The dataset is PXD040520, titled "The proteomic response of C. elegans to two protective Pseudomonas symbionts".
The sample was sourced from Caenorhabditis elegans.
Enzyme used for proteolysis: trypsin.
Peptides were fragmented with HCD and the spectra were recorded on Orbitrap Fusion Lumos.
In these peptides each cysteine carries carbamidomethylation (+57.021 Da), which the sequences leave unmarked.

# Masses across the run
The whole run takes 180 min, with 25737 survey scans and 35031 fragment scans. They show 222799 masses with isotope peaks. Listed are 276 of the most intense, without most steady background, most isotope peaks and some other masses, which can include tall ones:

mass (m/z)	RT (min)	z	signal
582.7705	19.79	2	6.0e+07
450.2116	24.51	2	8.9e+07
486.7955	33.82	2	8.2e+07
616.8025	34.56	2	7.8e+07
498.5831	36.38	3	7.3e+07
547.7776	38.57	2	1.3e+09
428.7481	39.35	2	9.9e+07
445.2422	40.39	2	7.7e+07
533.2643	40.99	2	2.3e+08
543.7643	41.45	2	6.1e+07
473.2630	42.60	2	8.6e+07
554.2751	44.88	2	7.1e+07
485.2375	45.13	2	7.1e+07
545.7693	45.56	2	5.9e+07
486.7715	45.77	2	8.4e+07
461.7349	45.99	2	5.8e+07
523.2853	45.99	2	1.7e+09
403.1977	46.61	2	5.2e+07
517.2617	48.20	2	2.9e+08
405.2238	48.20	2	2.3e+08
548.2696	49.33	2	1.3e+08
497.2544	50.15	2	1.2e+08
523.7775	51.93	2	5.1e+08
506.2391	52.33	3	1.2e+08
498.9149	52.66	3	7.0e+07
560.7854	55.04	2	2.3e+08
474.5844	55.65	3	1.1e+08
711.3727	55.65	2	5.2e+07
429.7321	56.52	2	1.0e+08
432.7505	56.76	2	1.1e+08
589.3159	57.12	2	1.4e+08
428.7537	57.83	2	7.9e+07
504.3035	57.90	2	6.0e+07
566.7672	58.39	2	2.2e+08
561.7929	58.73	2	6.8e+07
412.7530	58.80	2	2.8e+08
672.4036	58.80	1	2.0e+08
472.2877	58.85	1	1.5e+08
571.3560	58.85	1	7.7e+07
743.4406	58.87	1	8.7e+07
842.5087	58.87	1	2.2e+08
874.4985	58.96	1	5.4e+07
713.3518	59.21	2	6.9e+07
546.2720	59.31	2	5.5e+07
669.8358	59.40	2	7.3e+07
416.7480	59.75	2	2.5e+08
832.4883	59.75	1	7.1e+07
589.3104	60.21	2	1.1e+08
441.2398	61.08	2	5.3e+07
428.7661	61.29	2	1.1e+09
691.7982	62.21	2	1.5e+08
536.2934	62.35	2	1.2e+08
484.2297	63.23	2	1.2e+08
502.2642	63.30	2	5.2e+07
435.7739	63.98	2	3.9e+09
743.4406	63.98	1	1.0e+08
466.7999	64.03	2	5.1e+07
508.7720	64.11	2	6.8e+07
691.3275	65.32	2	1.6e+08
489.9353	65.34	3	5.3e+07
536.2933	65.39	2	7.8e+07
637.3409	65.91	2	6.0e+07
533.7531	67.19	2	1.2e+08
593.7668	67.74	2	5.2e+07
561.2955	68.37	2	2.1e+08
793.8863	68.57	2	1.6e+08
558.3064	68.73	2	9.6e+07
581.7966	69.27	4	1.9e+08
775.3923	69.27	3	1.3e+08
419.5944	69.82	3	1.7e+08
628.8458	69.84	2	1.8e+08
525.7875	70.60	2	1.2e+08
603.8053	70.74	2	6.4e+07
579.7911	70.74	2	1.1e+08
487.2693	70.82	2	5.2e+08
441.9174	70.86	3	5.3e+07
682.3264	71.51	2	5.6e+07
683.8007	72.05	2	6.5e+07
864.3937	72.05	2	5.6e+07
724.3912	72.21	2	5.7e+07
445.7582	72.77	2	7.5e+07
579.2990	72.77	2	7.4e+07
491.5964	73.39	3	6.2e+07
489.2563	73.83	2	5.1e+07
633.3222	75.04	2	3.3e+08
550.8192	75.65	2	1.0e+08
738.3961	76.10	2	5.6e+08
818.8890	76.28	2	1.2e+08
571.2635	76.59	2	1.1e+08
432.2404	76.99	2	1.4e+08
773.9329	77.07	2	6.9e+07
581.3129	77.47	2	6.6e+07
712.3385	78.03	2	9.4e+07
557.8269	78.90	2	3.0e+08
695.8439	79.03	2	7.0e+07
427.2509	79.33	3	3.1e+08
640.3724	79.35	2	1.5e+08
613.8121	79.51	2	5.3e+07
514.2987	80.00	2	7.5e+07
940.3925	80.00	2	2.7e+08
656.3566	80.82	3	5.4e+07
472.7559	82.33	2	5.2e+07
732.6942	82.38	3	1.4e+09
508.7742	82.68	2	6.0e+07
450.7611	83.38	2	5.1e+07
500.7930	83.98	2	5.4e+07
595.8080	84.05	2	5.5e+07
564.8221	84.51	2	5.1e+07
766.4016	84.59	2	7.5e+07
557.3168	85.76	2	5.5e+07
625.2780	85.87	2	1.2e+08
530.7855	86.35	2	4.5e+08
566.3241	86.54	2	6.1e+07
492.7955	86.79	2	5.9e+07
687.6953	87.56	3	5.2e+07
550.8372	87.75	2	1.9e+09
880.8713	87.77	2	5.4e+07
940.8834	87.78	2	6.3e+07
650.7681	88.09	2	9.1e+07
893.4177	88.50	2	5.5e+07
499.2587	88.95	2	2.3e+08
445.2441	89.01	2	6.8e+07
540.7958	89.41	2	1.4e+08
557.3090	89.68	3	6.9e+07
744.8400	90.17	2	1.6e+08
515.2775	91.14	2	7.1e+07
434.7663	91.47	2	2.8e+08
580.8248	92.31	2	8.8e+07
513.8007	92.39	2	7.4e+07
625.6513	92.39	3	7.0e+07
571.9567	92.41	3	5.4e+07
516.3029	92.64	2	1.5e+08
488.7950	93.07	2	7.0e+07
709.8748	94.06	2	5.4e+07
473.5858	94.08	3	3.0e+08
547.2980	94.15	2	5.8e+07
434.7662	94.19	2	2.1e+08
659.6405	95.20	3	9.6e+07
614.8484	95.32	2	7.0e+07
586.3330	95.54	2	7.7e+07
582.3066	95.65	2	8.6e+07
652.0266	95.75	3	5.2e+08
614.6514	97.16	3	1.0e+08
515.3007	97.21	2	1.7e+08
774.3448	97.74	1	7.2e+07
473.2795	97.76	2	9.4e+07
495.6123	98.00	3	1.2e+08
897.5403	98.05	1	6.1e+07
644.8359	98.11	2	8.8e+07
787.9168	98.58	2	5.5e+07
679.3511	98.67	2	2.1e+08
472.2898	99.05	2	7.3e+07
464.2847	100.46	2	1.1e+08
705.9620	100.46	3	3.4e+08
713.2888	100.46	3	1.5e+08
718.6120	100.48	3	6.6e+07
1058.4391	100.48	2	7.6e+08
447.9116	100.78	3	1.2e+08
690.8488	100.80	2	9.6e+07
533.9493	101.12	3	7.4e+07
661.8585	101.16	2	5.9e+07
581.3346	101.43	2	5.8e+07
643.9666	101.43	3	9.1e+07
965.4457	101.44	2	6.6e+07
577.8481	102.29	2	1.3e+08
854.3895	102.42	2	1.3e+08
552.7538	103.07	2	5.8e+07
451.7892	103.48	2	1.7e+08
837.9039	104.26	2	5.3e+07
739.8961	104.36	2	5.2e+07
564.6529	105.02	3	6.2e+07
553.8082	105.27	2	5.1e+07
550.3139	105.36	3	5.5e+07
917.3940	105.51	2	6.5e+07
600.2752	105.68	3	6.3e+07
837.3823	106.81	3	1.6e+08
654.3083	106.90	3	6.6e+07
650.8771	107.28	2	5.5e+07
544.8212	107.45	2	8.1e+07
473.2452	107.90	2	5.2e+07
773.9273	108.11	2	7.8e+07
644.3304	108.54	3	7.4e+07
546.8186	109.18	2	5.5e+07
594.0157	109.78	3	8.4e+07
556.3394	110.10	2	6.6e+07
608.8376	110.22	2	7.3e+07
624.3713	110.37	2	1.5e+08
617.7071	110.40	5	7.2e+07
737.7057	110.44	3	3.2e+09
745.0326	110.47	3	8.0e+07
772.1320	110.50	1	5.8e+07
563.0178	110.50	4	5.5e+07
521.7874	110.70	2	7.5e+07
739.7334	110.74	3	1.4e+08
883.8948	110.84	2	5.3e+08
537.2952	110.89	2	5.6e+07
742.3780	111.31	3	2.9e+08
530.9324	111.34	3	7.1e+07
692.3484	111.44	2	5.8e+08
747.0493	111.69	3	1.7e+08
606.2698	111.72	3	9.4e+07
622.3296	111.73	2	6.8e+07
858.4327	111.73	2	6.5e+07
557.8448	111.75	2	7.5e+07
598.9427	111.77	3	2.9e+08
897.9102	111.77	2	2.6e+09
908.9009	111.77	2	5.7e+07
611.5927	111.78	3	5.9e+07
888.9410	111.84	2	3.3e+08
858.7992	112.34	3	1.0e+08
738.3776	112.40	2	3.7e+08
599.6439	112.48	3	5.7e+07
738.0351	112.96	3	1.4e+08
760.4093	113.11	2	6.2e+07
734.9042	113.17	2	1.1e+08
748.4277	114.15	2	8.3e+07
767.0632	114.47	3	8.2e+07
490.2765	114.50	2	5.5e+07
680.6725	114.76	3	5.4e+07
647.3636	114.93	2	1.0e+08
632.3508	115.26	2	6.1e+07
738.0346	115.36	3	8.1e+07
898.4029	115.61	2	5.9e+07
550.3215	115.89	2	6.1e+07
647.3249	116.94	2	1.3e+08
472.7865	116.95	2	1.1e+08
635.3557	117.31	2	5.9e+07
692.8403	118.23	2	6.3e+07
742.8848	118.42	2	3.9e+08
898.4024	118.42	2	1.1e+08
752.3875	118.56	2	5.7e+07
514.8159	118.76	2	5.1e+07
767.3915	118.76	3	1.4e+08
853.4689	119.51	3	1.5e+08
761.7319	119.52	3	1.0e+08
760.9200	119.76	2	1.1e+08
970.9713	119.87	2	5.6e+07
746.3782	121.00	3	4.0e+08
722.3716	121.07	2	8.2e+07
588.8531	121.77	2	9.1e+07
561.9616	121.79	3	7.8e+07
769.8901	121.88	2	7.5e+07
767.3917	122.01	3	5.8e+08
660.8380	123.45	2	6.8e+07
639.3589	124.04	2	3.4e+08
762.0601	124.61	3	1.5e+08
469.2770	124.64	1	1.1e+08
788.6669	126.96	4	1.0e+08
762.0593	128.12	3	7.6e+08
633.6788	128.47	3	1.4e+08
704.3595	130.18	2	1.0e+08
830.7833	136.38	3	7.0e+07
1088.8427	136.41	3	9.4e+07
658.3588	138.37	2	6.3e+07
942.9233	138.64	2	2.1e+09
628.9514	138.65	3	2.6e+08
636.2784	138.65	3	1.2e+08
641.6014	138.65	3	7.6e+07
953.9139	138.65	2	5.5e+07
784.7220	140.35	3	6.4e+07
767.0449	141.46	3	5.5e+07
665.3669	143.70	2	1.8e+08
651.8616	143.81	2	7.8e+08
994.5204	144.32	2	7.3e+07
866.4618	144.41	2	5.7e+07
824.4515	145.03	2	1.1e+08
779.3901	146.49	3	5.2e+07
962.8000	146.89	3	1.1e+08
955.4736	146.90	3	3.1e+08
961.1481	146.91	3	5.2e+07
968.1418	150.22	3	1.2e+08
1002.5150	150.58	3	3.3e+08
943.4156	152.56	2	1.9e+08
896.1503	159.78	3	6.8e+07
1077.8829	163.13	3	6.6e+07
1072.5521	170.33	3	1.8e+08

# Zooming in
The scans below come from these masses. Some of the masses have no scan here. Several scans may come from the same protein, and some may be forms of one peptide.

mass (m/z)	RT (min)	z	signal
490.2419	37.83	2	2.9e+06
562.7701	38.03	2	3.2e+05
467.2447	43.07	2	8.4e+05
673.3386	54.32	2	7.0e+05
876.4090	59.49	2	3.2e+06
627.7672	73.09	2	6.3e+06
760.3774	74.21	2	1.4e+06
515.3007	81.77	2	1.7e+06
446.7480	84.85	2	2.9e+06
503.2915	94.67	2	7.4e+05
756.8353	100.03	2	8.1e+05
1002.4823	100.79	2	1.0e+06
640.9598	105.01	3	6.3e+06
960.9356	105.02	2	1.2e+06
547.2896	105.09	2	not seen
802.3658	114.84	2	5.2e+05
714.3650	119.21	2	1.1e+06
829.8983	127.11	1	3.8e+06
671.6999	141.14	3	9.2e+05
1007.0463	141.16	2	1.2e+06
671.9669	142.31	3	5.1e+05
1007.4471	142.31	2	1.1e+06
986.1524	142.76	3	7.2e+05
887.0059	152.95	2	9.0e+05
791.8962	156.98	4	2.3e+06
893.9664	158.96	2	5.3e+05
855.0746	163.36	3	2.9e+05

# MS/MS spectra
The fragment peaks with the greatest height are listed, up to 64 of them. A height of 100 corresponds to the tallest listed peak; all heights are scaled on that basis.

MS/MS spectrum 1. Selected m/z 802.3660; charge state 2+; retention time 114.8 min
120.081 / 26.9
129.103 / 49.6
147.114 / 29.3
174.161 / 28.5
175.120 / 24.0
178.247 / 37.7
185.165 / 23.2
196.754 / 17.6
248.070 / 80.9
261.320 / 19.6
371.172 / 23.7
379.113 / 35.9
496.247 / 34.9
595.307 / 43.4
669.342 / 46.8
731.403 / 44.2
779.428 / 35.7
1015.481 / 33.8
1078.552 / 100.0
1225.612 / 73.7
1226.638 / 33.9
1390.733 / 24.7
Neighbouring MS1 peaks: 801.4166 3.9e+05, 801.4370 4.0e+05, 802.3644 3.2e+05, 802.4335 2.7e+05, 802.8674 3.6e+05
Assignments:
* 1078.552 = y10+
* 248.070 = b2+
* 1225.612 = y11+
* 129.103 = y1-H2O+
* 595.307 = y5+
* 379.113 = b3+
* 779.428 = y7+
* 496.247 = y4+
* 147.114 = y1+
* 120.081 = imm(F)
Candidates:
1. SCMFGNQAIVDSFK | 99%
Source protein: DUF4440 domain-containing protein (CELE_T02D1.8, G5ECA7)

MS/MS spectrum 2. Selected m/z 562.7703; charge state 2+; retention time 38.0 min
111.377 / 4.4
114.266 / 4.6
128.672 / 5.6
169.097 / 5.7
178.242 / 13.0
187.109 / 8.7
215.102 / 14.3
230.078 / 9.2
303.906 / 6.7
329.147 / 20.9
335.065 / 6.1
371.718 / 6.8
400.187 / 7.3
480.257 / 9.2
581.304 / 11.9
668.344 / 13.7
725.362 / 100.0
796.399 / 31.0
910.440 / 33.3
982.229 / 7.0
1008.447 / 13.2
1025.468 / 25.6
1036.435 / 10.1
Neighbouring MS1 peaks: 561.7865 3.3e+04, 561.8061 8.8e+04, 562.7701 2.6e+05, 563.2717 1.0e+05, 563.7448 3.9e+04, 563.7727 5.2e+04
Assignments:
* 725.362 = y7+
* 910.440 = y9+
* 796.399 = y8+
* 1025.468 = y10+
* 329.147 = b3+
* 215.102 = b2+
* 668.344 = y6+
* 1008.447 = y10-NH3+
* 581.304 = y5+
* 480.257 = y4+
* 230.078 = DN internal
* 187.109 = a2+
* 400.187 = b4+
Candidates:
1. VDNAGSTSFAR | 99%
Source protein: Putative aminopeptidase-2 (T16G12.1, Q22531)

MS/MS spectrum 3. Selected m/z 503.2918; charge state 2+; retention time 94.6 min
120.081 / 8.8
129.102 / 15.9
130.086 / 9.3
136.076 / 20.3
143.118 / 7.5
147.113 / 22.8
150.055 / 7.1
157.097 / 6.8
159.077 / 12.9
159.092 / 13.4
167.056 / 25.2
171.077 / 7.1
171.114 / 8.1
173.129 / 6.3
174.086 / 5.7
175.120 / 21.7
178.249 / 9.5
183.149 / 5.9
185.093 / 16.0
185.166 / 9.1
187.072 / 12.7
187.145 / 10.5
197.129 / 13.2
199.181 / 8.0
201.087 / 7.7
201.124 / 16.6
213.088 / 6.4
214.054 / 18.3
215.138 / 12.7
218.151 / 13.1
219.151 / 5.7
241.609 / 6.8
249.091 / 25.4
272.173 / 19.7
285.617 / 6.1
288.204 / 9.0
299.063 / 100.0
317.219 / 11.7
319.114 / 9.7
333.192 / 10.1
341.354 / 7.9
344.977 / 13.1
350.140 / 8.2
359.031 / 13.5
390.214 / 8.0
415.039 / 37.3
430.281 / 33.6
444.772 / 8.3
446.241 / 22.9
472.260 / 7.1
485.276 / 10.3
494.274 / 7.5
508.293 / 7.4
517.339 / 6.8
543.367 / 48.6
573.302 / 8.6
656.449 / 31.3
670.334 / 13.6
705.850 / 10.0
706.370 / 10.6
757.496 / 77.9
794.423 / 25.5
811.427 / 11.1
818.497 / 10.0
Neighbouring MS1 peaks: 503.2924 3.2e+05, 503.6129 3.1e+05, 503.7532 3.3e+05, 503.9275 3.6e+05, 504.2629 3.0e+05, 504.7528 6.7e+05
Assignments:
* 757.496 = y7+
* 543.367 = y5+
* 430.281 = y4+
* 656.449 = y6+
* 249.091 = b2+
* 175.120 = y1+
* 185.093 = b2-CH4SO+
* 288.204 = y2+
* 350.140 = b3+
Candidates:
1. TM[Oxidation]TLLAALR | 99%
Source protein: Dynein heavy chain, cytoplasmic (dhc-1, Q19020)

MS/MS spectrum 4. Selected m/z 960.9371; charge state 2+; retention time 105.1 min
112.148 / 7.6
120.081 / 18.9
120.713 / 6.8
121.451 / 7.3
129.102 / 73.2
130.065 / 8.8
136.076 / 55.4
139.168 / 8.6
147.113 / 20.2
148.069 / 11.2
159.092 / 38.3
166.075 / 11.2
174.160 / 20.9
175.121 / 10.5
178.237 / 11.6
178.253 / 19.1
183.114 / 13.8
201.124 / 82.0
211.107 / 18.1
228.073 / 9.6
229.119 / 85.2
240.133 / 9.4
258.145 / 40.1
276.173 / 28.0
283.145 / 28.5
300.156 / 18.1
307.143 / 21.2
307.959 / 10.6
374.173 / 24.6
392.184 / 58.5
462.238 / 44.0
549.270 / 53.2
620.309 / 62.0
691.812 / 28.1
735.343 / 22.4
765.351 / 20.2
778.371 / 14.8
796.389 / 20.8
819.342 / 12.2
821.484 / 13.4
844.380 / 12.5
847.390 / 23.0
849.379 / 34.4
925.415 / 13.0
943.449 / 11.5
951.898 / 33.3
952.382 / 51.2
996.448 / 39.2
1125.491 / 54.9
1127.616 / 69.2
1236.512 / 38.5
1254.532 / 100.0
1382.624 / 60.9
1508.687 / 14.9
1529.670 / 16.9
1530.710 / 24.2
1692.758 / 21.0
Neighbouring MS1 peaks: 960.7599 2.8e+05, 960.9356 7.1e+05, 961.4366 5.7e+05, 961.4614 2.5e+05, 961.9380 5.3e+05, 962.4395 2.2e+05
Assignments:
* 1254.532 = y10+
* 229.119 = b2+
* 201.124 = a2+
* 129.102 = y1-H2O+
* 620.309 = y5+
* 1382.624 = y11+
* 392.184 = b3+
* 136.076 = imm(Y)
* 1125.491 = y9+
* 549.270 = y4+
* 462.238 = y3+
* 258.145 = y2-H2O+
* 996.448 = y8+
* 1236.512 = y10-H2O+
* 159.092 = imm(W)
* 849.379 = y7+
* 691.812 = y11++
* 276.173 = FK internal
* 374.173 = b3-H2O+
* 735.343 = y6+
* 1692.758 = y13+
* 796.389 = b6+
* 765.351 = y12++
* 147.113 = y1+
* 120.081 = imm(F)
* 211.107 = b2-H2O+
* 778.371 = b6-H2O+
Candidates:
1. EVYFKEEFNDASWEK | 99%
Source protein: Calreticulin (crt-1, P27798)

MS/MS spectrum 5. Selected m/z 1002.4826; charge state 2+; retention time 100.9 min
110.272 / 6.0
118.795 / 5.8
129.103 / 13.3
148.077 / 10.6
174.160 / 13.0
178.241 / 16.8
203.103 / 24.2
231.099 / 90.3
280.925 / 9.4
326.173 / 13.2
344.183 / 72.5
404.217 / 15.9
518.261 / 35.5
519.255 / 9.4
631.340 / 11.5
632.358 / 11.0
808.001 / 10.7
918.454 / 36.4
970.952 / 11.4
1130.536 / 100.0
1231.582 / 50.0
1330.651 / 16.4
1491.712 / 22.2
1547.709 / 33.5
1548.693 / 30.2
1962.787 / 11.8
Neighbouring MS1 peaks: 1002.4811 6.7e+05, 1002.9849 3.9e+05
Assignments:
* 1130.536 = y11+
* 231.099 = b2+
* 344.183 = b3+
* 1231.582 = y12+
* 918.454 = y9+
* 518.261 = y5+
* 1547.709 = y15+
* 203.103 = a2+
* 1330.651 = y13+
* 404.217 = y4+
* 129.103 = y1-H2O+
* 326.173 = b3-H2O+
* 631.340 = y6+
Candidates:
1. TEIIGCVTPDGTEINAGEK | 99%
Source protein: Uncharacterized protein ZC412.3 (ZC412.3, Q23307)

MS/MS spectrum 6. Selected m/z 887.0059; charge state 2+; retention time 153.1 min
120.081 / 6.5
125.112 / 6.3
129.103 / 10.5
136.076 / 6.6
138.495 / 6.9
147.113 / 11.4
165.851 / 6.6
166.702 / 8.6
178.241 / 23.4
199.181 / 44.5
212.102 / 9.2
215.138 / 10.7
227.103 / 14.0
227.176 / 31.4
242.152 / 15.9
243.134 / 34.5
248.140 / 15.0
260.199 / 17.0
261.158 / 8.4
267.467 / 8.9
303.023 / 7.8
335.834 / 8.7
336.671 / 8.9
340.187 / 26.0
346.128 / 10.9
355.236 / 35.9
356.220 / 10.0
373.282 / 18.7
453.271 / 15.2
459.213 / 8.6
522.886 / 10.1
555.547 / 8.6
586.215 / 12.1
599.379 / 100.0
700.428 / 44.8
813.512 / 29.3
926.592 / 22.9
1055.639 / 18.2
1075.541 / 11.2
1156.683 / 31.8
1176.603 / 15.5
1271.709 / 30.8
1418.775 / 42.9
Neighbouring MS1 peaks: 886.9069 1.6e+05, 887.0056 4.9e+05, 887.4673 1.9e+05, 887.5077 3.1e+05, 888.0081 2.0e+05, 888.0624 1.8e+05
Assignments:
* 599.379 = y5+
* 700.428 = y6+
* 199.181 = a2+
* 1418.775 = y12+
* 355.236 = b3+
* 243.134 = EL internal
* 1156.683 = y10+
* 227.176 = b2+
* 1271.709 = b11+
* 813.512 = y7+
* 340.187 = PEI internal
* 926.592 = y8+
* 373.282 = y3+
* 1055.639 = y9+
* 260.199 = y2+
* 242.152 = LQ internal
* 453.271 = PEIL internal
* 227.103 = PE internal
* 147.113 = y1+
* 346.128 = DTE internal
* 215.138 = LT internal
* 129.103 = y1-H2O+
* 356.220 = ELL internal
* 459.213 = DTEL internal
* 120.081 = imm(F)
Candidates:
1. ILQFDTELLTPEILK | 99%
Source protein: Dynein heavy chain, cytoplasmic (dhc-1, Q19020)

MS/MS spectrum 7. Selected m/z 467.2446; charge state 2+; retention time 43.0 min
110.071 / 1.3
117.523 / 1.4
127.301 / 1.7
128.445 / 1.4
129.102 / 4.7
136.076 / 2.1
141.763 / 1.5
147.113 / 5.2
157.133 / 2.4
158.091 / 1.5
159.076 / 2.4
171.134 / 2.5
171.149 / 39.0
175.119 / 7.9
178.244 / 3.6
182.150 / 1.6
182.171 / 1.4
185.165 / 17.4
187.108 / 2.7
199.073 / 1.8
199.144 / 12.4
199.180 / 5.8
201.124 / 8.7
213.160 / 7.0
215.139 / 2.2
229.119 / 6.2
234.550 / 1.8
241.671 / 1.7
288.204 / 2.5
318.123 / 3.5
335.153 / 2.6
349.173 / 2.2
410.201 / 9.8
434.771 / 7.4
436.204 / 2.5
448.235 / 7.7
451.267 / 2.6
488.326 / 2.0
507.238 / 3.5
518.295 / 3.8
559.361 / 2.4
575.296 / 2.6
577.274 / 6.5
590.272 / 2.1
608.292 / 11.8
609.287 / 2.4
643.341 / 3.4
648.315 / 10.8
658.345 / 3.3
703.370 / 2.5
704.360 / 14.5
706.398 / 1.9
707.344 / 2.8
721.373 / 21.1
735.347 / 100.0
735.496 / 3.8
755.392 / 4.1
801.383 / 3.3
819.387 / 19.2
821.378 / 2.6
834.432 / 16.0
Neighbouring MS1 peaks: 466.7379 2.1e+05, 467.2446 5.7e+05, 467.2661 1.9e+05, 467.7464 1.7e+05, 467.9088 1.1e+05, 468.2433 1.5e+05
Assignments:
* 735.347 = y6+
* 171.149 = a2+
* 199.144 = b2+
* 648.315 = y5+
* 175.119 = y1+
* 448.235 = y3+
* 577.274 = y4+
* 318.123 = y2-NH3+
* 187.108 = VS internal
* 335.153 = y2+
* 159.076 = SA internal
* 158.091 = y1-NH3+
Candidates:
1. VVSAELCR | 99%
Source protein: small monomeric GTPase (ral-1, H2L0Q6)

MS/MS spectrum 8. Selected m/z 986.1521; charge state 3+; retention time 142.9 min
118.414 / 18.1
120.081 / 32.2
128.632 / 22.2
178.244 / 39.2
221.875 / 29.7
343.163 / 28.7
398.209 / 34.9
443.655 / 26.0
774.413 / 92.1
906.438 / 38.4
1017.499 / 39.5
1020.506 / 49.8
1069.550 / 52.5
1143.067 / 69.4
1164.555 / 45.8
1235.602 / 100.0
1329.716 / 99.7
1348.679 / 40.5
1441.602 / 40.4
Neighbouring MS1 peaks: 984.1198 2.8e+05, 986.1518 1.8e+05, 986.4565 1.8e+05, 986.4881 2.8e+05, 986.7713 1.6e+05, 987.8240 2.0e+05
Assignments:
* 1235.602 = y12+
* 774.413 = y8+
* 1143.067 = y23++
* 1069.550 = y22++
* 1164.555 = y11+
* 1348.679 = y13+
* 1017.499 = y10+
* 906.438 = y18++
* 120.081 = imm(F)
* 343.163 = GGID internal
Candidates:
1. ESGGIDLFVGGIGPDGHIAFNEPGSSLASR | 90%
Source protein: Glucosamine-6-phosphate deaminase (T03F6.3, Q9XVJ2)

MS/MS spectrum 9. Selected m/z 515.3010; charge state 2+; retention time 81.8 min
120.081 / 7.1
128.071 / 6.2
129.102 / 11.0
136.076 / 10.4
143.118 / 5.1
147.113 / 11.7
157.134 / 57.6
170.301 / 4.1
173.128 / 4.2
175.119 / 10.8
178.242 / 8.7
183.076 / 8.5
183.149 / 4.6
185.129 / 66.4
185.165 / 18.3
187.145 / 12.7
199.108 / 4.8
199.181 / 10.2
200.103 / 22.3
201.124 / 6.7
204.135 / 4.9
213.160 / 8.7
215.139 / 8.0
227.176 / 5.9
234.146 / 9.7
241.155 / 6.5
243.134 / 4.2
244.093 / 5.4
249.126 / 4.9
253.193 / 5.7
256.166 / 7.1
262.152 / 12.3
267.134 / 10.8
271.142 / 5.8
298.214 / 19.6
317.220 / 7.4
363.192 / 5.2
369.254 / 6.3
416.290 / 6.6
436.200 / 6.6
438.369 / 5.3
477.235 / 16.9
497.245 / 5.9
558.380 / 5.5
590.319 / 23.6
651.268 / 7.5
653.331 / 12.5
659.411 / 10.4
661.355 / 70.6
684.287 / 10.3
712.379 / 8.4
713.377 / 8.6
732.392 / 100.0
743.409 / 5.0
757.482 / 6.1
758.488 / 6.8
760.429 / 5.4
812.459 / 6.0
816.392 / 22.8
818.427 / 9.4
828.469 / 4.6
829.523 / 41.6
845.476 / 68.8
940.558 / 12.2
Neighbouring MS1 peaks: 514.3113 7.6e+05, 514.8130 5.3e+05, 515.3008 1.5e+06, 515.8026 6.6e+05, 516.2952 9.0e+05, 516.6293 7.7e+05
Assignments:
* 732.392 = y7+
* 661.355 = y6+
* 845.476 = y8+
* 185.129 = b2+
* 157.134 = a2+
* 590.319 = y5+
* 298.214 = b3+
* 477.235 = y4+
* 940.558 = y9-H2O+
* 147.113 = y1+
* 129.102 = y1-H2O+
* 199.181 = LL-CO internal
* 234.146 = y2+
* 256.166 = LAA internal
* 369.254 = b4+
* 227.176 = LL internal
* 244.093 = NE internal
* 363.192 = y3+
Candidates:
1. ALLAALNESK | 99%
Source protein: Dynein heavy chain, cytoplasmic (dhc-1, Q19020)
Likely co-fragmented peptide: AQAVEIVGLK [z=2] - b2+ 200.103, b3+ 271.142, y3+ 317.220, y4+ 416.290, y7+ 757.482

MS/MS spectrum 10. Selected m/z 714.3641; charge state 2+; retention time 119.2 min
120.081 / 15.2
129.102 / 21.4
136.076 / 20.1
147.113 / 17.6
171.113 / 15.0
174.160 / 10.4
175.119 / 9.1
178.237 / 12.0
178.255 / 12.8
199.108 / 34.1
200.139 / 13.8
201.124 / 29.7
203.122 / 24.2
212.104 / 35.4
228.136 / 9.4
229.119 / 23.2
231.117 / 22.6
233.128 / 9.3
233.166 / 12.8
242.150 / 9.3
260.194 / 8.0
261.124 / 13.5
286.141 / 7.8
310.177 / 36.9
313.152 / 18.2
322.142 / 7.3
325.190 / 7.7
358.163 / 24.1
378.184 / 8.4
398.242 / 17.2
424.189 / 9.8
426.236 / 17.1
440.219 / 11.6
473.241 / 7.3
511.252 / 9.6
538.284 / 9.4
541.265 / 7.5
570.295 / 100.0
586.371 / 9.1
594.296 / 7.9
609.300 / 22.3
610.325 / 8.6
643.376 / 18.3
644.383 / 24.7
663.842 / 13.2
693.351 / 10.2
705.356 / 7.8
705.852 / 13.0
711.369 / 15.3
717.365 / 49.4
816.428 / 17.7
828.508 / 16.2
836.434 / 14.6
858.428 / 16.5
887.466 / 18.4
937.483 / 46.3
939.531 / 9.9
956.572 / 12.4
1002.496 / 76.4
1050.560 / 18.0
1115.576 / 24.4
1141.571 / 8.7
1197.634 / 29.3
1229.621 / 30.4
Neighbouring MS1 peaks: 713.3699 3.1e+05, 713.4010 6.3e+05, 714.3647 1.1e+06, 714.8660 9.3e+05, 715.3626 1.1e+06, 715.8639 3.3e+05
Assignments:
* 570.295 = y4+
* 1002.496 = y8+
* 717.365 = y5+
* 937.483 = b9-H2O+
* 310.177 = y2+
* 212.104 = PN internal
* 199.108 = b2+
* 1229.621 = y10+
* 201.124 = ID-CO internal
* 1115.576 = y9+
* 229.119 = ID internal
* 129.102 = y1-H2O+
* 136.076 = imm(Y)
* 887.466 = y7+
* 313.152 = b3+
* 816.428 = y6+
* 147.113 = y1+
* 398.242 = a4+
* 426.236 = b4+
* 711.369 = b7+
* 120.081 = imm(F)
* 171.113 = a2+
* 200.139 = NI-CO internal
* 261.124 = PY internal
* 663.842 = y11++
* 705.852 = p-NH3++
* 424.189 = PYY internal
* 511.252 = PNIDA internal
* 228.136 = NI internal
* 233.128 = PY-CO internal
* 610.325 = PNIDAV internal
* 286.141 = DAV internal
* 705.356 = p-H2O++
* 325.190 = PNI internal
* 541.265 = b5+
* 473.241 = y3+
Candidates:
1. TPNIDAVFPYYK | 99%
Source protein: Putative aminopeptidase-2 (T16G12.1, Q22531)

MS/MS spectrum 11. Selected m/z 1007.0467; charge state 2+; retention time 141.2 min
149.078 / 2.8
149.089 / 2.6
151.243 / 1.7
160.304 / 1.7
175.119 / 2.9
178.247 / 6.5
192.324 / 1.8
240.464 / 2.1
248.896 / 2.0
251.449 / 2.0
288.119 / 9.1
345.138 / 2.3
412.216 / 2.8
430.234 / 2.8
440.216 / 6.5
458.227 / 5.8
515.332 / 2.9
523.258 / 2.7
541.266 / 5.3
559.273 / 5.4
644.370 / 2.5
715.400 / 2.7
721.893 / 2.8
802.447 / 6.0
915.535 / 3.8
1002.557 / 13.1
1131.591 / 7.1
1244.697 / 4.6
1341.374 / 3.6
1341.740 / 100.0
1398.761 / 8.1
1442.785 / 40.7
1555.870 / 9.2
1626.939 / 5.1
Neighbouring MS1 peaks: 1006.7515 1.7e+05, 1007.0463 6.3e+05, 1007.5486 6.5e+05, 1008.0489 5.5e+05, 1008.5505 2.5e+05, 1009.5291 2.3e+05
Assignments:
* 1341.740 = y12+
* 1442.785 = y13+
* 1002.557 = y9+
* 1555.870 = y14+
* 288.119 = SEA internal
* 1131.591 = y10+
* 440.216 = b5-H2O+
* 802.447 = y7+
* 458.227 = b5+
* 1244.697 = y11+
* 915.535 = y8+
* 175.119 = y1+
* 515.332 = y4+
* 721.893 = y13++
* 715.400 = y6+
* 644.370 = y5+
Candidates:
1. GISEAITPLESLSAEQLVR | 99%
Source protein: Dynein heavy chain, cytoplasmic (dhc-1, Q19020)

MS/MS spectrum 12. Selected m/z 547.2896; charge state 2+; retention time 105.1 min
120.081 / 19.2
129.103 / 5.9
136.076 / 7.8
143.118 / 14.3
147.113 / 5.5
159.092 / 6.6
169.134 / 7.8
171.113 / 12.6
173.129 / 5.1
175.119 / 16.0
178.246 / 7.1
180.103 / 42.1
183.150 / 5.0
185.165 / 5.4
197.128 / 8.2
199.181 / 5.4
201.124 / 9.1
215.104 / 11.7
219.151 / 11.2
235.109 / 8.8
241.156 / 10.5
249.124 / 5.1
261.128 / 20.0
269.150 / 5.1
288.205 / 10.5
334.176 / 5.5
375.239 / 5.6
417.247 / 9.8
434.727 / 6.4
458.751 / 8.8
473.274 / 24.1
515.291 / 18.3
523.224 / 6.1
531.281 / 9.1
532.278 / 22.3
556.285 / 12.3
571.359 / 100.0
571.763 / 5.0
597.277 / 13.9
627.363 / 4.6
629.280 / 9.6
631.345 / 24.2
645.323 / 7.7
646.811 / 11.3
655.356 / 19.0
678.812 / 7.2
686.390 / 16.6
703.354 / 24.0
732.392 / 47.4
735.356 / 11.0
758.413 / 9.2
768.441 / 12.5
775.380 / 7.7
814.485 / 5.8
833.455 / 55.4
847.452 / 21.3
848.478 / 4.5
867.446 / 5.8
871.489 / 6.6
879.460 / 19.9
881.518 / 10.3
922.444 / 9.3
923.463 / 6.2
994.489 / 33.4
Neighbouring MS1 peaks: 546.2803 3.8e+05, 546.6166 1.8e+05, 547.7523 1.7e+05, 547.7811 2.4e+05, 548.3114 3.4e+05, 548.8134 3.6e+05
Assignments:
* 571.359 = y5+
* 833.455 = y7+
* 261.128 = b2+
* 120.081 = imm(F)
* 515.291 = p-CH4SO++
* 686.390 = y6+
* 175.119 = y1+
* 288.205 = y2+
* 197.128 = b2-CH4SO+
* 523.224 = b4+
* 375.239 = y3+
Candidates:
1. LM[Oxidation]FDPVSIR | 99%
Source protein: Putative aminopeptidase-2 (T16G12.1, Q22531)

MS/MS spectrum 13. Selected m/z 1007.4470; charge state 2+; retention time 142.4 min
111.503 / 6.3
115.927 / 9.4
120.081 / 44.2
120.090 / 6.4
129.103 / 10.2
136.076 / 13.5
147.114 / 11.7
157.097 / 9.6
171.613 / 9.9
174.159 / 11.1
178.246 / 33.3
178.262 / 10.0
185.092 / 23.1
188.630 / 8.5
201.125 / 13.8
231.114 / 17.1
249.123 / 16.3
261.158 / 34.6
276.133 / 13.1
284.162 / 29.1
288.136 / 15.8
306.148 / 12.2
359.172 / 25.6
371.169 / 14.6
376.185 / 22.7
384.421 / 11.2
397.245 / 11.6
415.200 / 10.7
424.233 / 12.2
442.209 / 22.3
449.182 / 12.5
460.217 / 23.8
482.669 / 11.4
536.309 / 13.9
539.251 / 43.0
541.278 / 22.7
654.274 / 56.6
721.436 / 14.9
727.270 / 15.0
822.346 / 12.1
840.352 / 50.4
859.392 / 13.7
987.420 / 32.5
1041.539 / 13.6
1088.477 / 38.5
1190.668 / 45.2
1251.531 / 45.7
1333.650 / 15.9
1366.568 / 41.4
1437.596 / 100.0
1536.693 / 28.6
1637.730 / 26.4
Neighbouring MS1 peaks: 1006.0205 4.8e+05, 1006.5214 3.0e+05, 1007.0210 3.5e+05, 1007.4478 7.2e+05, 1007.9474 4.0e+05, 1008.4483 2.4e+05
Assignments:
* 1437.596 = y11+
* 654.274 = y5+
* 840.352 = y6+
* 1251.531 = y9+
* 120.081 = imm(F)
* 539.251 = y4+
* 1366.568 = y10+
* 1088.477 = y8+
* 261.158 = y2+
* 987.420 = y7+
* 1536.693 = y12+
* 1637.730 = y13+
* 359.172 = b4-H2O+
* 460.217 = b5-H2O+
* 376.185 = y3+
* 231.114 = FT-H2O internal
* 249.123 = FT internal
* 288.136 = GFT-H2O internal
* 201.125 = TV internal
* 136.076 = imm(Y)
* 276.133 = b3+
* 449.182 = FWD internal
* 306.148 = GFT internal
* 822.346 = y6-H2O+
* 147.114 = y1+
* 129.103 = y1-H2O+
Candidates:
1. AGFTTVADYTFWDYDNK | 99%
Source protein: Aspartate aminotransferase, cytoplasmic (got-1.2, Q22067)

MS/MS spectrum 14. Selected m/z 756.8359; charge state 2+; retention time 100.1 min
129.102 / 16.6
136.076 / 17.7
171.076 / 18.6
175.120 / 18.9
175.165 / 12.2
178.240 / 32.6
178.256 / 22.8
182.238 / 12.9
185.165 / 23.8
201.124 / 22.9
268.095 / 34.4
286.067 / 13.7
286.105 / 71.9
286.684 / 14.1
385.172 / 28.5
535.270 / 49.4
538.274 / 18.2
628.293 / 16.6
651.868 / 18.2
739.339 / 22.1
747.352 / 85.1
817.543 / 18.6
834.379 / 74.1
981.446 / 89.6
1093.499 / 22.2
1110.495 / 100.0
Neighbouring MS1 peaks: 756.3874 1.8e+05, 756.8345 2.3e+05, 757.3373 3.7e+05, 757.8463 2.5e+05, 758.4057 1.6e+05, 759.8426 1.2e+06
Assignments:
* 1110.495 = y9+
* 981.446 = y8+
* 747.352 = y6+
* 834.379 = y7+
* 286.105 = b3-H2O+
* 535.270 = y4+
* 385.172 = b4-H2O+
* 201.124 = TV internal
* 175.120 = y1+
Candidates:
1. DSTVEFSPDICSR | 99%
Source protein: Dynein heavy chain, cytoplasmic (dhc-1, Q19020)

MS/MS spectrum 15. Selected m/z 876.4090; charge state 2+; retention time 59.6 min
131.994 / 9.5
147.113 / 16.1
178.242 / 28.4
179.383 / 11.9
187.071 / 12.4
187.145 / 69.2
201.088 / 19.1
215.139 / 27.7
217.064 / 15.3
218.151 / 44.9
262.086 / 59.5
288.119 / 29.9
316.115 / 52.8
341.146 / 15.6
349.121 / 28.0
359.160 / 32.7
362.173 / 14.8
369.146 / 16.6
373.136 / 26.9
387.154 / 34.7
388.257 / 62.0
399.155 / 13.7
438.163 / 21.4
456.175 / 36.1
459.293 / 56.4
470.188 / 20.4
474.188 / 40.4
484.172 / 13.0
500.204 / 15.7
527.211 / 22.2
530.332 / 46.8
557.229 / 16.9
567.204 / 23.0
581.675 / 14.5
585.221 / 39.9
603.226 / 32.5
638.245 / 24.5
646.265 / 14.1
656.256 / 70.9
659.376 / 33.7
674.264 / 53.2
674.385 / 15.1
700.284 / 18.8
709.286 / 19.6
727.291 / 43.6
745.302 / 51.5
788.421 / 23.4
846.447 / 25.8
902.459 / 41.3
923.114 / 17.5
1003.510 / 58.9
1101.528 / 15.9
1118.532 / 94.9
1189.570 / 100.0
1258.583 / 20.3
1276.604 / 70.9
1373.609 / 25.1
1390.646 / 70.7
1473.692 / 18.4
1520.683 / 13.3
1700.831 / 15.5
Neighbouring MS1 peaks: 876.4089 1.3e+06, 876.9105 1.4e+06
Assignments:
* 1189.570 = y12+
* 1118.532 = y11+
* 1276.604 = y13+
* 1390.646 = y14+
* 187.145 = a2+
* 388.257 = y4+
* 262.086 = M[Oxidation]N internal
* 1003.510 = y10+
* 459.293 = y5+
* 530.332 = y6+
* 218.151 = y2+
* 902.459 = y9+
* 474.188 = TNEE internal
* 659.376 = y7+
* 288.119 = ADT internal
* 349.121 = M[Oxidation]NS internal
* 215.139 = b2+
* 373.136 = NEE internal
* 1373.609 = y14-NH3+
* 788.421 = y8+
* 1258.583 = y13-H2O+
* 201.088 = EA internal
* 1473.692 = y15-CH4SO+
* 147.113 = y1+
* 362.173 = b3+
* 187.071 = AD internal
Candidates:
1. TLM[Oxidation]NSADTNEEAAGLAK | 99%
Source protein: Endoplasmic reticulum transmembrane protein (4D656, G5EBI0)

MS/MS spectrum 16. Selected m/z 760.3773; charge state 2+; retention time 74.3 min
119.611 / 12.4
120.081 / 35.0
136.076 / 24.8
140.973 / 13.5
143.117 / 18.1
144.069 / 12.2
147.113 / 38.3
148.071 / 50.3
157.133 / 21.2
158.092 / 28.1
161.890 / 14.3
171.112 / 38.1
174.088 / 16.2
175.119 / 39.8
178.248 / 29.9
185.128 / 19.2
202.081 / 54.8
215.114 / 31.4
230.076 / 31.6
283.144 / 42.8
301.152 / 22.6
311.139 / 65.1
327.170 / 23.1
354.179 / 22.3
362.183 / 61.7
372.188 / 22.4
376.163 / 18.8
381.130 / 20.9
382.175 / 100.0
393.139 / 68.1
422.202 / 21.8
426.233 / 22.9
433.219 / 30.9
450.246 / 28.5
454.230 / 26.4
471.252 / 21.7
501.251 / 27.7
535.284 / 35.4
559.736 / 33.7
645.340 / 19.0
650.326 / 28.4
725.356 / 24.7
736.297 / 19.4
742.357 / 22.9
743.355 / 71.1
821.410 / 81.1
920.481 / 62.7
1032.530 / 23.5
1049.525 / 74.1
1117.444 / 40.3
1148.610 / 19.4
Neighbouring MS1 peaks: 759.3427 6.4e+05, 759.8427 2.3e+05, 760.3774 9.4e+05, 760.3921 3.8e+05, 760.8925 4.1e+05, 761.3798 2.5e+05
Assignments: no assignments
Candidates: no confident match

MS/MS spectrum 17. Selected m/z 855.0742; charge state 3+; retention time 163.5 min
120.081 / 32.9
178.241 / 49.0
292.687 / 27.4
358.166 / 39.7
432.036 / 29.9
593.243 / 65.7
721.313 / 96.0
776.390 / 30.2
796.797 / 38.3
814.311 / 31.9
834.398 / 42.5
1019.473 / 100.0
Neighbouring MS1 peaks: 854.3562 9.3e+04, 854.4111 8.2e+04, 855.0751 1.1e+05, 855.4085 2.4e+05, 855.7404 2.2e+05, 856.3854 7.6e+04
Assignments:
* 1019.473 = y9+
* 721.313 = y6+
* 593.243 = y5+
* 834.398 = y7+
* 358.166 = b3+
* 120.081 = imm(F)
Candidates:
1. IEDLGDLVEDANFLNALQSGCNR | 60%
2. other | 40%
Source protein: Dynein heavy chain, cytoplasmic (dhc-1, Q19020), if the peptide is right

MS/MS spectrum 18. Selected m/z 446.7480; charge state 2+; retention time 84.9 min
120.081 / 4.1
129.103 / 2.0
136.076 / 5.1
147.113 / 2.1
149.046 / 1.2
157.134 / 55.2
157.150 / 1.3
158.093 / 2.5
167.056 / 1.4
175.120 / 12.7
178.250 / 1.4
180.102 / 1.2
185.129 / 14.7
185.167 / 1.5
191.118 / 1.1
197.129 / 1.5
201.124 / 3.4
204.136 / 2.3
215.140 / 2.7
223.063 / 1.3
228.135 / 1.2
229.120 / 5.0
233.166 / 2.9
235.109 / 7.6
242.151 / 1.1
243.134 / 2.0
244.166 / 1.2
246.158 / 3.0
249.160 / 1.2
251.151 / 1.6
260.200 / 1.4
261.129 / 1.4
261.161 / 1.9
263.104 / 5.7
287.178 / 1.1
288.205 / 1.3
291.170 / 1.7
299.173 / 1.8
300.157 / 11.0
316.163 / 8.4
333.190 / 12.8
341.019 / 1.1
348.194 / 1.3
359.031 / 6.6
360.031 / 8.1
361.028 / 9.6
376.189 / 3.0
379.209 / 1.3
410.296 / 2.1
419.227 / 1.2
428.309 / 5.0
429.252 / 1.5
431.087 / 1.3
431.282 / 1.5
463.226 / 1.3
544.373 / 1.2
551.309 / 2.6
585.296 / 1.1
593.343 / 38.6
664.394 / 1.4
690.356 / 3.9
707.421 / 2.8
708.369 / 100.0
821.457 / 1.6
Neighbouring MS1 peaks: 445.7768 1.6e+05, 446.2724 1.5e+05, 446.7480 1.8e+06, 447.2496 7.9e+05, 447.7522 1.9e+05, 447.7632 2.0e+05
Assignments:
* 708.369 = y6+
* 157.134 = a2+
* 593.343 = y5+
* 185.129 = b2+
* 333.190 = y3+
* 175.120 = y1+
* 300.157 = b3+
* 316.163 = y3-NH3+
* 235.109 = DF-CO internal
* 263.104 = DF internal
* 229.120 = ID internal
* 120.081 = imm(F)
* 690.356 = y6-H2O+
* 201.124 = IS internal
* 376.189 = IDF internal
* 246.158 = y2+
* 233.166 = FI-CO internal
* 158.093 = y1-NH3+
* 261.161 = FI internal
* 821.457 = y7+
* 429.252 = y4-NH3+
* 348.194 = FIS internal
Candidates:
1. AIDFISAR | 99%
Source protein: Transmembrane protein 33 homolog (npp-25, Q9XWV0)

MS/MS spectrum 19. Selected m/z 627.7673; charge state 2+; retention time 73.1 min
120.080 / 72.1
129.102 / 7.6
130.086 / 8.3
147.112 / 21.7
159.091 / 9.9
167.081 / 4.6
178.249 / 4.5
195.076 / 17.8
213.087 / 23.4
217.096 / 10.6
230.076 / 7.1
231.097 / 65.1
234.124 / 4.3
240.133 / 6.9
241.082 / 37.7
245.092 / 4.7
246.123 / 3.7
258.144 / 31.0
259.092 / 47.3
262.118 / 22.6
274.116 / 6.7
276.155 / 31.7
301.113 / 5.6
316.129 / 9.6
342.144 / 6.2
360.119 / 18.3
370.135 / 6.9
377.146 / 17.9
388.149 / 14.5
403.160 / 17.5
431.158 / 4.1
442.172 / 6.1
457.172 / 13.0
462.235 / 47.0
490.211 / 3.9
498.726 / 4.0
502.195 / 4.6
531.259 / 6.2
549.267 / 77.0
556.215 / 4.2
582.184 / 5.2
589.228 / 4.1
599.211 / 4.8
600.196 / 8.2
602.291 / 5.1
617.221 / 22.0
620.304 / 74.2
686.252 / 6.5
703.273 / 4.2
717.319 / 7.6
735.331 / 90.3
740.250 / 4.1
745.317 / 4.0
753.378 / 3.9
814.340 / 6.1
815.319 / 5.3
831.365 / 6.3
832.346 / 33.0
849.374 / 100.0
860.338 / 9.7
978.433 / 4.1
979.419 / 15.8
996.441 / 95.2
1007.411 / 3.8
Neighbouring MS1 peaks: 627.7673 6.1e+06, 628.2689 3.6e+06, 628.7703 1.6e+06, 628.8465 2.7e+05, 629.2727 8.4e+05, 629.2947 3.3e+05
Compared with scan 4, the neutral mass is about 666.34 Da lighter. The peaks in common include that scan's y1+, y3+, y4+, y5+, y6+, y7+ and y8+.
Assignments:
* 849.374 = y7+
* 996.441 = y8+
* 735.331 = y6+
* 549.267 = y4+
* 620.304 = y5+
* 120.080 = imm(F)
* 231.097 = a2+
* 259.092 = b2+
* 462.235 = y3+
* 241.082 = b2-H2O+
* 832.346 = y7-NH3+
* 276.155 = y2+
* 258.144 = y2-H2O+
* 262.118 = FN internal
* 617.221 = b5-H2O+
* 147.112 = y1+
* 377.146 = FND internal
* 403.160 = SWE internal
* 979.419 = y8-NH3+
* 388.149 = b3-H2O+
* 159.091 = imm(W)
* 316.129 = WE internal
* 130.086 = y1-NH3+
* 717.319 = y6-H2O+
* 129.102 = y1-H2O+
* 230.076 = ND internal
* 274.116 = SW internal
* 831.365 = y7-H2O+
* 531.259 = y4-H2O+
* 301.113 = NDA internal
* 602.291 = y5-H2O+
* 502.195 = b4-H2O+
* 234.124 = FN-CO internal
* 978.433 = y8-H2O+
* 498.726 = y8++
* 490.211 = y8-NH3++
* 246.123 = SW-CO internal
Candidates:
1. EEFNDASWEK | 99%
Source protein: Calreticulin (crt-1, P27798)

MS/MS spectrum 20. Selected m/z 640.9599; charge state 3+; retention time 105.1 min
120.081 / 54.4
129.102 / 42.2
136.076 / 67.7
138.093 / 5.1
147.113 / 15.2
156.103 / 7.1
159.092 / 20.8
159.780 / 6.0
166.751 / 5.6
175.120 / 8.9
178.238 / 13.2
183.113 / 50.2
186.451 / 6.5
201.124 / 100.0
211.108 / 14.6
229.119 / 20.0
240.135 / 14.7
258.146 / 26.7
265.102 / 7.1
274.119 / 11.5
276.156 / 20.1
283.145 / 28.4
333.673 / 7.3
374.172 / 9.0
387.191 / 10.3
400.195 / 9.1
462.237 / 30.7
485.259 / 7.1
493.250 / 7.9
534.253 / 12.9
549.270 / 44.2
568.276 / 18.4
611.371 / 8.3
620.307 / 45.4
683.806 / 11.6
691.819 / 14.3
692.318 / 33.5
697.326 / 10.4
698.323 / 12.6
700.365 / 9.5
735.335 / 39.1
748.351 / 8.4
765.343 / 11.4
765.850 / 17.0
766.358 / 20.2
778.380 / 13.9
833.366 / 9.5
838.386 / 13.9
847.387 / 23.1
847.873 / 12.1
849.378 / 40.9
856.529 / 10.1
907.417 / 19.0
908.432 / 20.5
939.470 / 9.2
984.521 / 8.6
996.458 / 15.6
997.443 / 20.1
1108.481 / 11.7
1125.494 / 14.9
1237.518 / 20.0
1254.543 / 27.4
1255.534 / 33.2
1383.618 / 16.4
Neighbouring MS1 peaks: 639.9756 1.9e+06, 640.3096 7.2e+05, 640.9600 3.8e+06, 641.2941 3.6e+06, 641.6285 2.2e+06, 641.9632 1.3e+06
Same neutral mass as scan 4, at another charge and at about the same time. The peaks in common include that scan's y3+, y4+, y5+, y6+, y7+, y9+, y10+ and y11++.
Assignments:
* 201.124 = a2+
* 136.076 = imm(Y)
* 120.081 = imm(F)
* 620.307 = y5+
* 549.270 = y4+
* 129.102 = y1-H2O+
* 849.378 = y7+
* 735.335 = y6+
* 462.237 = y3+
* 1254.543 = y10+
* 258.146 = y2-H2O+
* 159.092 = imm(W)
* 276.156 = y2+
* 229.119 = b2+
* 1237.518 = y10-NH3+
* 907.417 = b7-H2O+
* 568.276 = YFKE internal
* 147.113 = y1+
* 1125.494 = y9+
* 211.108 = b2-H2O+
* 691.819 = y11++
* 778.380 = b6-H2O+
* 274.119 = SW internal
* 387.191 = KEE internal
* 374.172 = b3-H2O+
Candidates:
1. EVYFKEEFNDASWEK | 99%
Source protein: Calreticulin (crt-1, P27798)

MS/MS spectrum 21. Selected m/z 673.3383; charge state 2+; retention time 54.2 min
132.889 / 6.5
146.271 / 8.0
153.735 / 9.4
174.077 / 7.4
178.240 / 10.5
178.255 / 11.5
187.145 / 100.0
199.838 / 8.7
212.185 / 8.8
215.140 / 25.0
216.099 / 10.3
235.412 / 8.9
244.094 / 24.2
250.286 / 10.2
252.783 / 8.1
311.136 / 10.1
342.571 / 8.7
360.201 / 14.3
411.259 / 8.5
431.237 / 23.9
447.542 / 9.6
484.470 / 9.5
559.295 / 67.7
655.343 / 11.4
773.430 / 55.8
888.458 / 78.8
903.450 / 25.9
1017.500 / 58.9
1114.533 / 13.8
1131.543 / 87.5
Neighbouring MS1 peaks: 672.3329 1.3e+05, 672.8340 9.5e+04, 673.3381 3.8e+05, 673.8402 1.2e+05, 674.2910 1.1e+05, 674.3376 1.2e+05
Assignments:
* 187.145 = a2+
* 1131.543 = y10+
* 888.458 = y8+
* 559.295 = y5+
* 1017.500 = y9+
* 773.430 = y7+
* 215.140 = b2+
* 244.094 = NE internal
* 431.237 = y4+
* 360.201 = y3+
* 216.099 = NE-CO internal
Candidates:
1. TLNEDTIQANAR | 99%
Source protein: Glucosamine-6-phosphate deaminase (T03F6.3, Q9XVJ2)

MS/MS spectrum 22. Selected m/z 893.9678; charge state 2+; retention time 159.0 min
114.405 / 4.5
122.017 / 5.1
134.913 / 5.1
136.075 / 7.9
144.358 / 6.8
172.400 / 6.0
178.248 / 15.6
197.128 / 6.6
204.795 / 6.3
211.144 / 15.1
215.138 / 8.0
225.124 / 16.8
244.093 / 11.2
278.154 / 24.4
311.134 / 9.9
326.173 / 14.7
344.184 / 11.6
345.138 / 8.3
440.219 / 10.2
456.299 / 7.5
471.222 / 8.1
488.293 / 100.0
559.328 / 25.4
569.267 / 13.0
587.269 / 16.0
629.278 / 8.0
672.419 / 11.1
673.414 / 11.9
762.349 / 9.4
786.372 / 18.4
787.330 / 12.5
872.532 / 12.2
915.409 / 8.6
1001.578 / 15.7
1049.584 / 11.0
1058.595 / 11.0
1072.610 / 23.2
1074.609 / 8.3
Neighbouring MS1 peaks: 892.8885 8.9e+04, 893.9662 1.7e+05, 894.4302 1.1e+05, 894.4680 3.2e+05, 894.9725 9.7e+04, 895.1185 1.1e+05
Assignments:
* 488.293 = y4+
* 559.328 = y5+
* 278.154 = y2+
* 1072.610 = y10+
* 786.372 = b7+
* 225.124 = b2-H2O+
* 587.269 = b5+
* 1001.578 = y9+
* 211.144 = PL internal
* 326.173 = b3-H2O+
* 872.532 = y8+
* 344.184 = b3+
* 244.093 = NE internal
* 672.419 = y6+
* 440.219 = b4-H2O+
* 915.409 = b8+
* 215.138 = a2+
Candidates:
1. [Acetyl]-SLTNEQAESILAPLMK | 99%
Source protein: DUF4440 domain-containing protein (CELE_T02D1.8, G5ECA7)

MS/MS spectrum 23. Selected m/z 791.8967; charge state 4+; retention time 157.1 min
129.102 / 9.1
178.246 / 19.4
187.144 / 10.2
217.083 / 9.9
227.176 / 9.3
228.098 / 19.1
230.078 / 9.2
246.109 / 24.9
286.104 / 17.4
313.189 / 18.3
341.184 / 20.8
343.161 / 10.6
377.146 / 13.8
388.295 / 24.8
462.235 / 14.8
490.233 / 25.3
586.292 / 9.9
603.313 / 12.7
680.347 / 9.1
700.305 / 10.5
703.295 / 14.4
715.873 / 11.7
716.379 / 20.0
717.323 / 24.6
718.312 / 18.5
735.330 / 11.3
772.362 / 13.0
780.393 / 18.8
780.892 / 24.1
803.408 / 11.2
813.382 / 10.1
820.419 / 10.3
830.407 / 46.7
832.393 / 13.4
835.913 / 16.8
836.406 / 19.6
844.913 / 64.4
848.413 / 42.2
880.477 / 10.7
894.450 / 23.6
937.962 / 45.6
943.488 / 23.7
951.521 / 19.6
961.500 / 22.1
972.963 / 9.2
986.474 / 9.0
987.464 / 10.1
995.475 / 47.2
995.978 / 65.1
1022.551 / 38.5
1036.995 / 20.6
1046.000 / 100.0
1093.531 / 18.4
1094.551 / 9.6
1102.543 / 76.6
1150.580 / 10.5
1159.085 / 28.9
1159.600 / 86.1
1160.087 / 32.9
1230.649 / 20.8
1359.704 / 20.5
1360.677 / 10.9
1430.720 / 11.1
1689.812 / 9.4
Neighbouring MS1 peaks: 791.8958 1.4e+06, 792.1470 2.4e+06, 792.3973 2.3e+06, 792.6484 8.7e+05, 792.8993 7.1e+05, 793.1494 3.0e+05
Assignments:
* 1046.000 = y19++
* 1159.600 = y10+
* 1102.543 = y20++
* 995.978 = y18++ isotope
* 844.913 = y15++
* 995.475 = y18++
* 830.407 = b8-H2O+
* 937.962 = y17++
* 848.413 = b8+
* 1022.551 = y9+
* 1159.085 = y21++
* 490.233 = IFDN internal
* 246.109 = b3+
* 388.295 = y3+
* 717.323 = b7-H2O+
* 780.892 = y14++ isotope
* 943.488 = b9-H2O+
* 894.450 = y16++
* 961.500 = b9+
* 1230.649 = y11+
* 341.184 = b4-H2O+
* 1036.995 = y19-H2O++
* 1359.704 = y12+
* 716.379 = y13++ isotope
* 836.406 = y15-NH3++
* 951.521 = y8+
* 228.098 = b3-H2O+
* 780.393 = y14++
* 718.312 = b7-NH3+
* 1093.531 = y20-H2O++
* 835.913 = y15-H2O++
* 377.146 = FDN internal
* 715.873 = y13++
* 735.330 = b7+
* 1430.720 = y13+
* 1360.677 = b13-NH3+
* 880.477 = y7+
* 343.161 = DNI internal
* 1150.580 = y21-NH3++
* 820.419 = a8+
* 217.083 = TD internal
* 227.176 = II internal
* 230.078 = DN internal
* 129.102 = y1-H2O+
* 680.347 = y12++
* 986.474 = y18-H2O++
Candidates:
1. SGTIFDNIIITDSVEEAEAHAAETFDKLK | 99%
Source protein: Calreticulin (crt-1, P27798)

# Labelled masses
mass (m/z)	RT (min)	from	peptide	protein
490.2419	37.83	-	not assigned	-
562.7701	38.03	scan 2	VDNAGSTSFAR	T16G12.1
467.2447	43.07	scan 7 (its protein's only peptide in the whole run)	VVSAELCR	ral-1 (rests on one peptide)
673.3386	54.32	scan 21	TLNEDTIQANAR	T03F6.3
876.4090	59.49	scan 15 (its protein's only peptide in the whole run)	TLM[Oxidation]NSADTNEEAAGLAK	4D656 (rests on one peptide)
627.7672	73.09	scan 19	EEFNDASWEK	crt-1
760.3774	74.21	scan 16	not assigned	-
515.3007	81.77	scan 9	ALLAALNESK	dhc-1
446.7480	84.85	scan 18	AIDFISAR	npp-25
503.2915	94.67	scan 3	TM[Oxidation]TLLAALR	dhc-1
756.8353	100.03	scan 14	DSTVEFSPDICSR	dhc-1
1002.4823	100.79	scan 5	TEIIGCVTPDGTEINAGEK	ZC412.3
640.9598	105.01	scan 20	EVYFKEEFNDASWEK	crt-1
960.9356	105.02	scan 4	EVYFKEEFNDASWEK	crt-1
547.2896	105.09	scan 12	LM[Oxidation]FDPVSIR	T16G12.1
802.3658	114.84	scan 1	SCMFGNQAIVDSFK	DUF4440 domain-containing protein (G5ECA7)
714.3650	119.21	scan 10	TPNIDAVFPYYK	T16G12.1
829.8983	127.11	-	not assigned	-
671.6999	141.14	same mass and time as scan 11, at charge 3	GISEAITPLESLSAEQLVR	dhc-1
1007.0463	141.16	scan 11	GISEAITPLESLSAEQLVR	dhc-1
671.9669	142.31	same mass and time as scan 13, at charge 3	AGFTTVADYTFWDYDNK	got-1.2
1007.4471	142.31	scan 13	AGFTTVADYTFWDYDNK	got-1.2
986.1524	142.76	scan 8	ESGGIDLFVGGIGPDGHIAFNEPGSSLASR	T03F6.3
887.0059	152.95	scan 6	ILQFDTELLTPEILK	dhc-1
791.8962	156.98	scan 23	SGTIFDNIIITDSVEEAEAHAAETFDKLK	crt-1
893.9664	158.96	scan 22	[Acetyl]-SLTNEQAESILAPLMK	DUF4440 domain-containing protein (G5ECA7)
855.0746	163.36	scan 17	IEDLGDLVEDANFLNALQSGCNR (uncertain)	dhc-1, if the peptide is right

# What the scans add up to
- Scans 1 and 22: 2 peptides of DUF4440 domain-containing protein (CELE_T02D1.8, G5ECA7). These scans cover residues 2-17 and 47-60 of its 125 residues.
- Scans 2, 10 and 12: 3 peptides of Putative aminopeptidase-2 (T16G12.1, Q22531). These scans cover residues 995-1006, 1051-1059 and 1540-1550 of its 1890 residues.
- Scans 3, 6, 9, 11 and 14: 5 peptides of Dynein heavy chain, cytoplasmic (dhc-1, Q19020). These scans cover residues 2544-2552, 2747-2765, 3295-3309, 3626-3638 and 3691-3700 of its 4568 residues. Scan 17 may belong here too.
- Scans 4, 19, 20 and 23: 3 peptides of Calreticulin (crt-1, P27798). These scans cover residues 16-30 and 318-346 of its 395 residues.
- Scans 8 and 21: 2 peptides of Glucosamine-6-phosphate deaminase (T03F6.3, Q9XVJ2). These scans cover residues 126-155 and 160-171 of its 267 residues.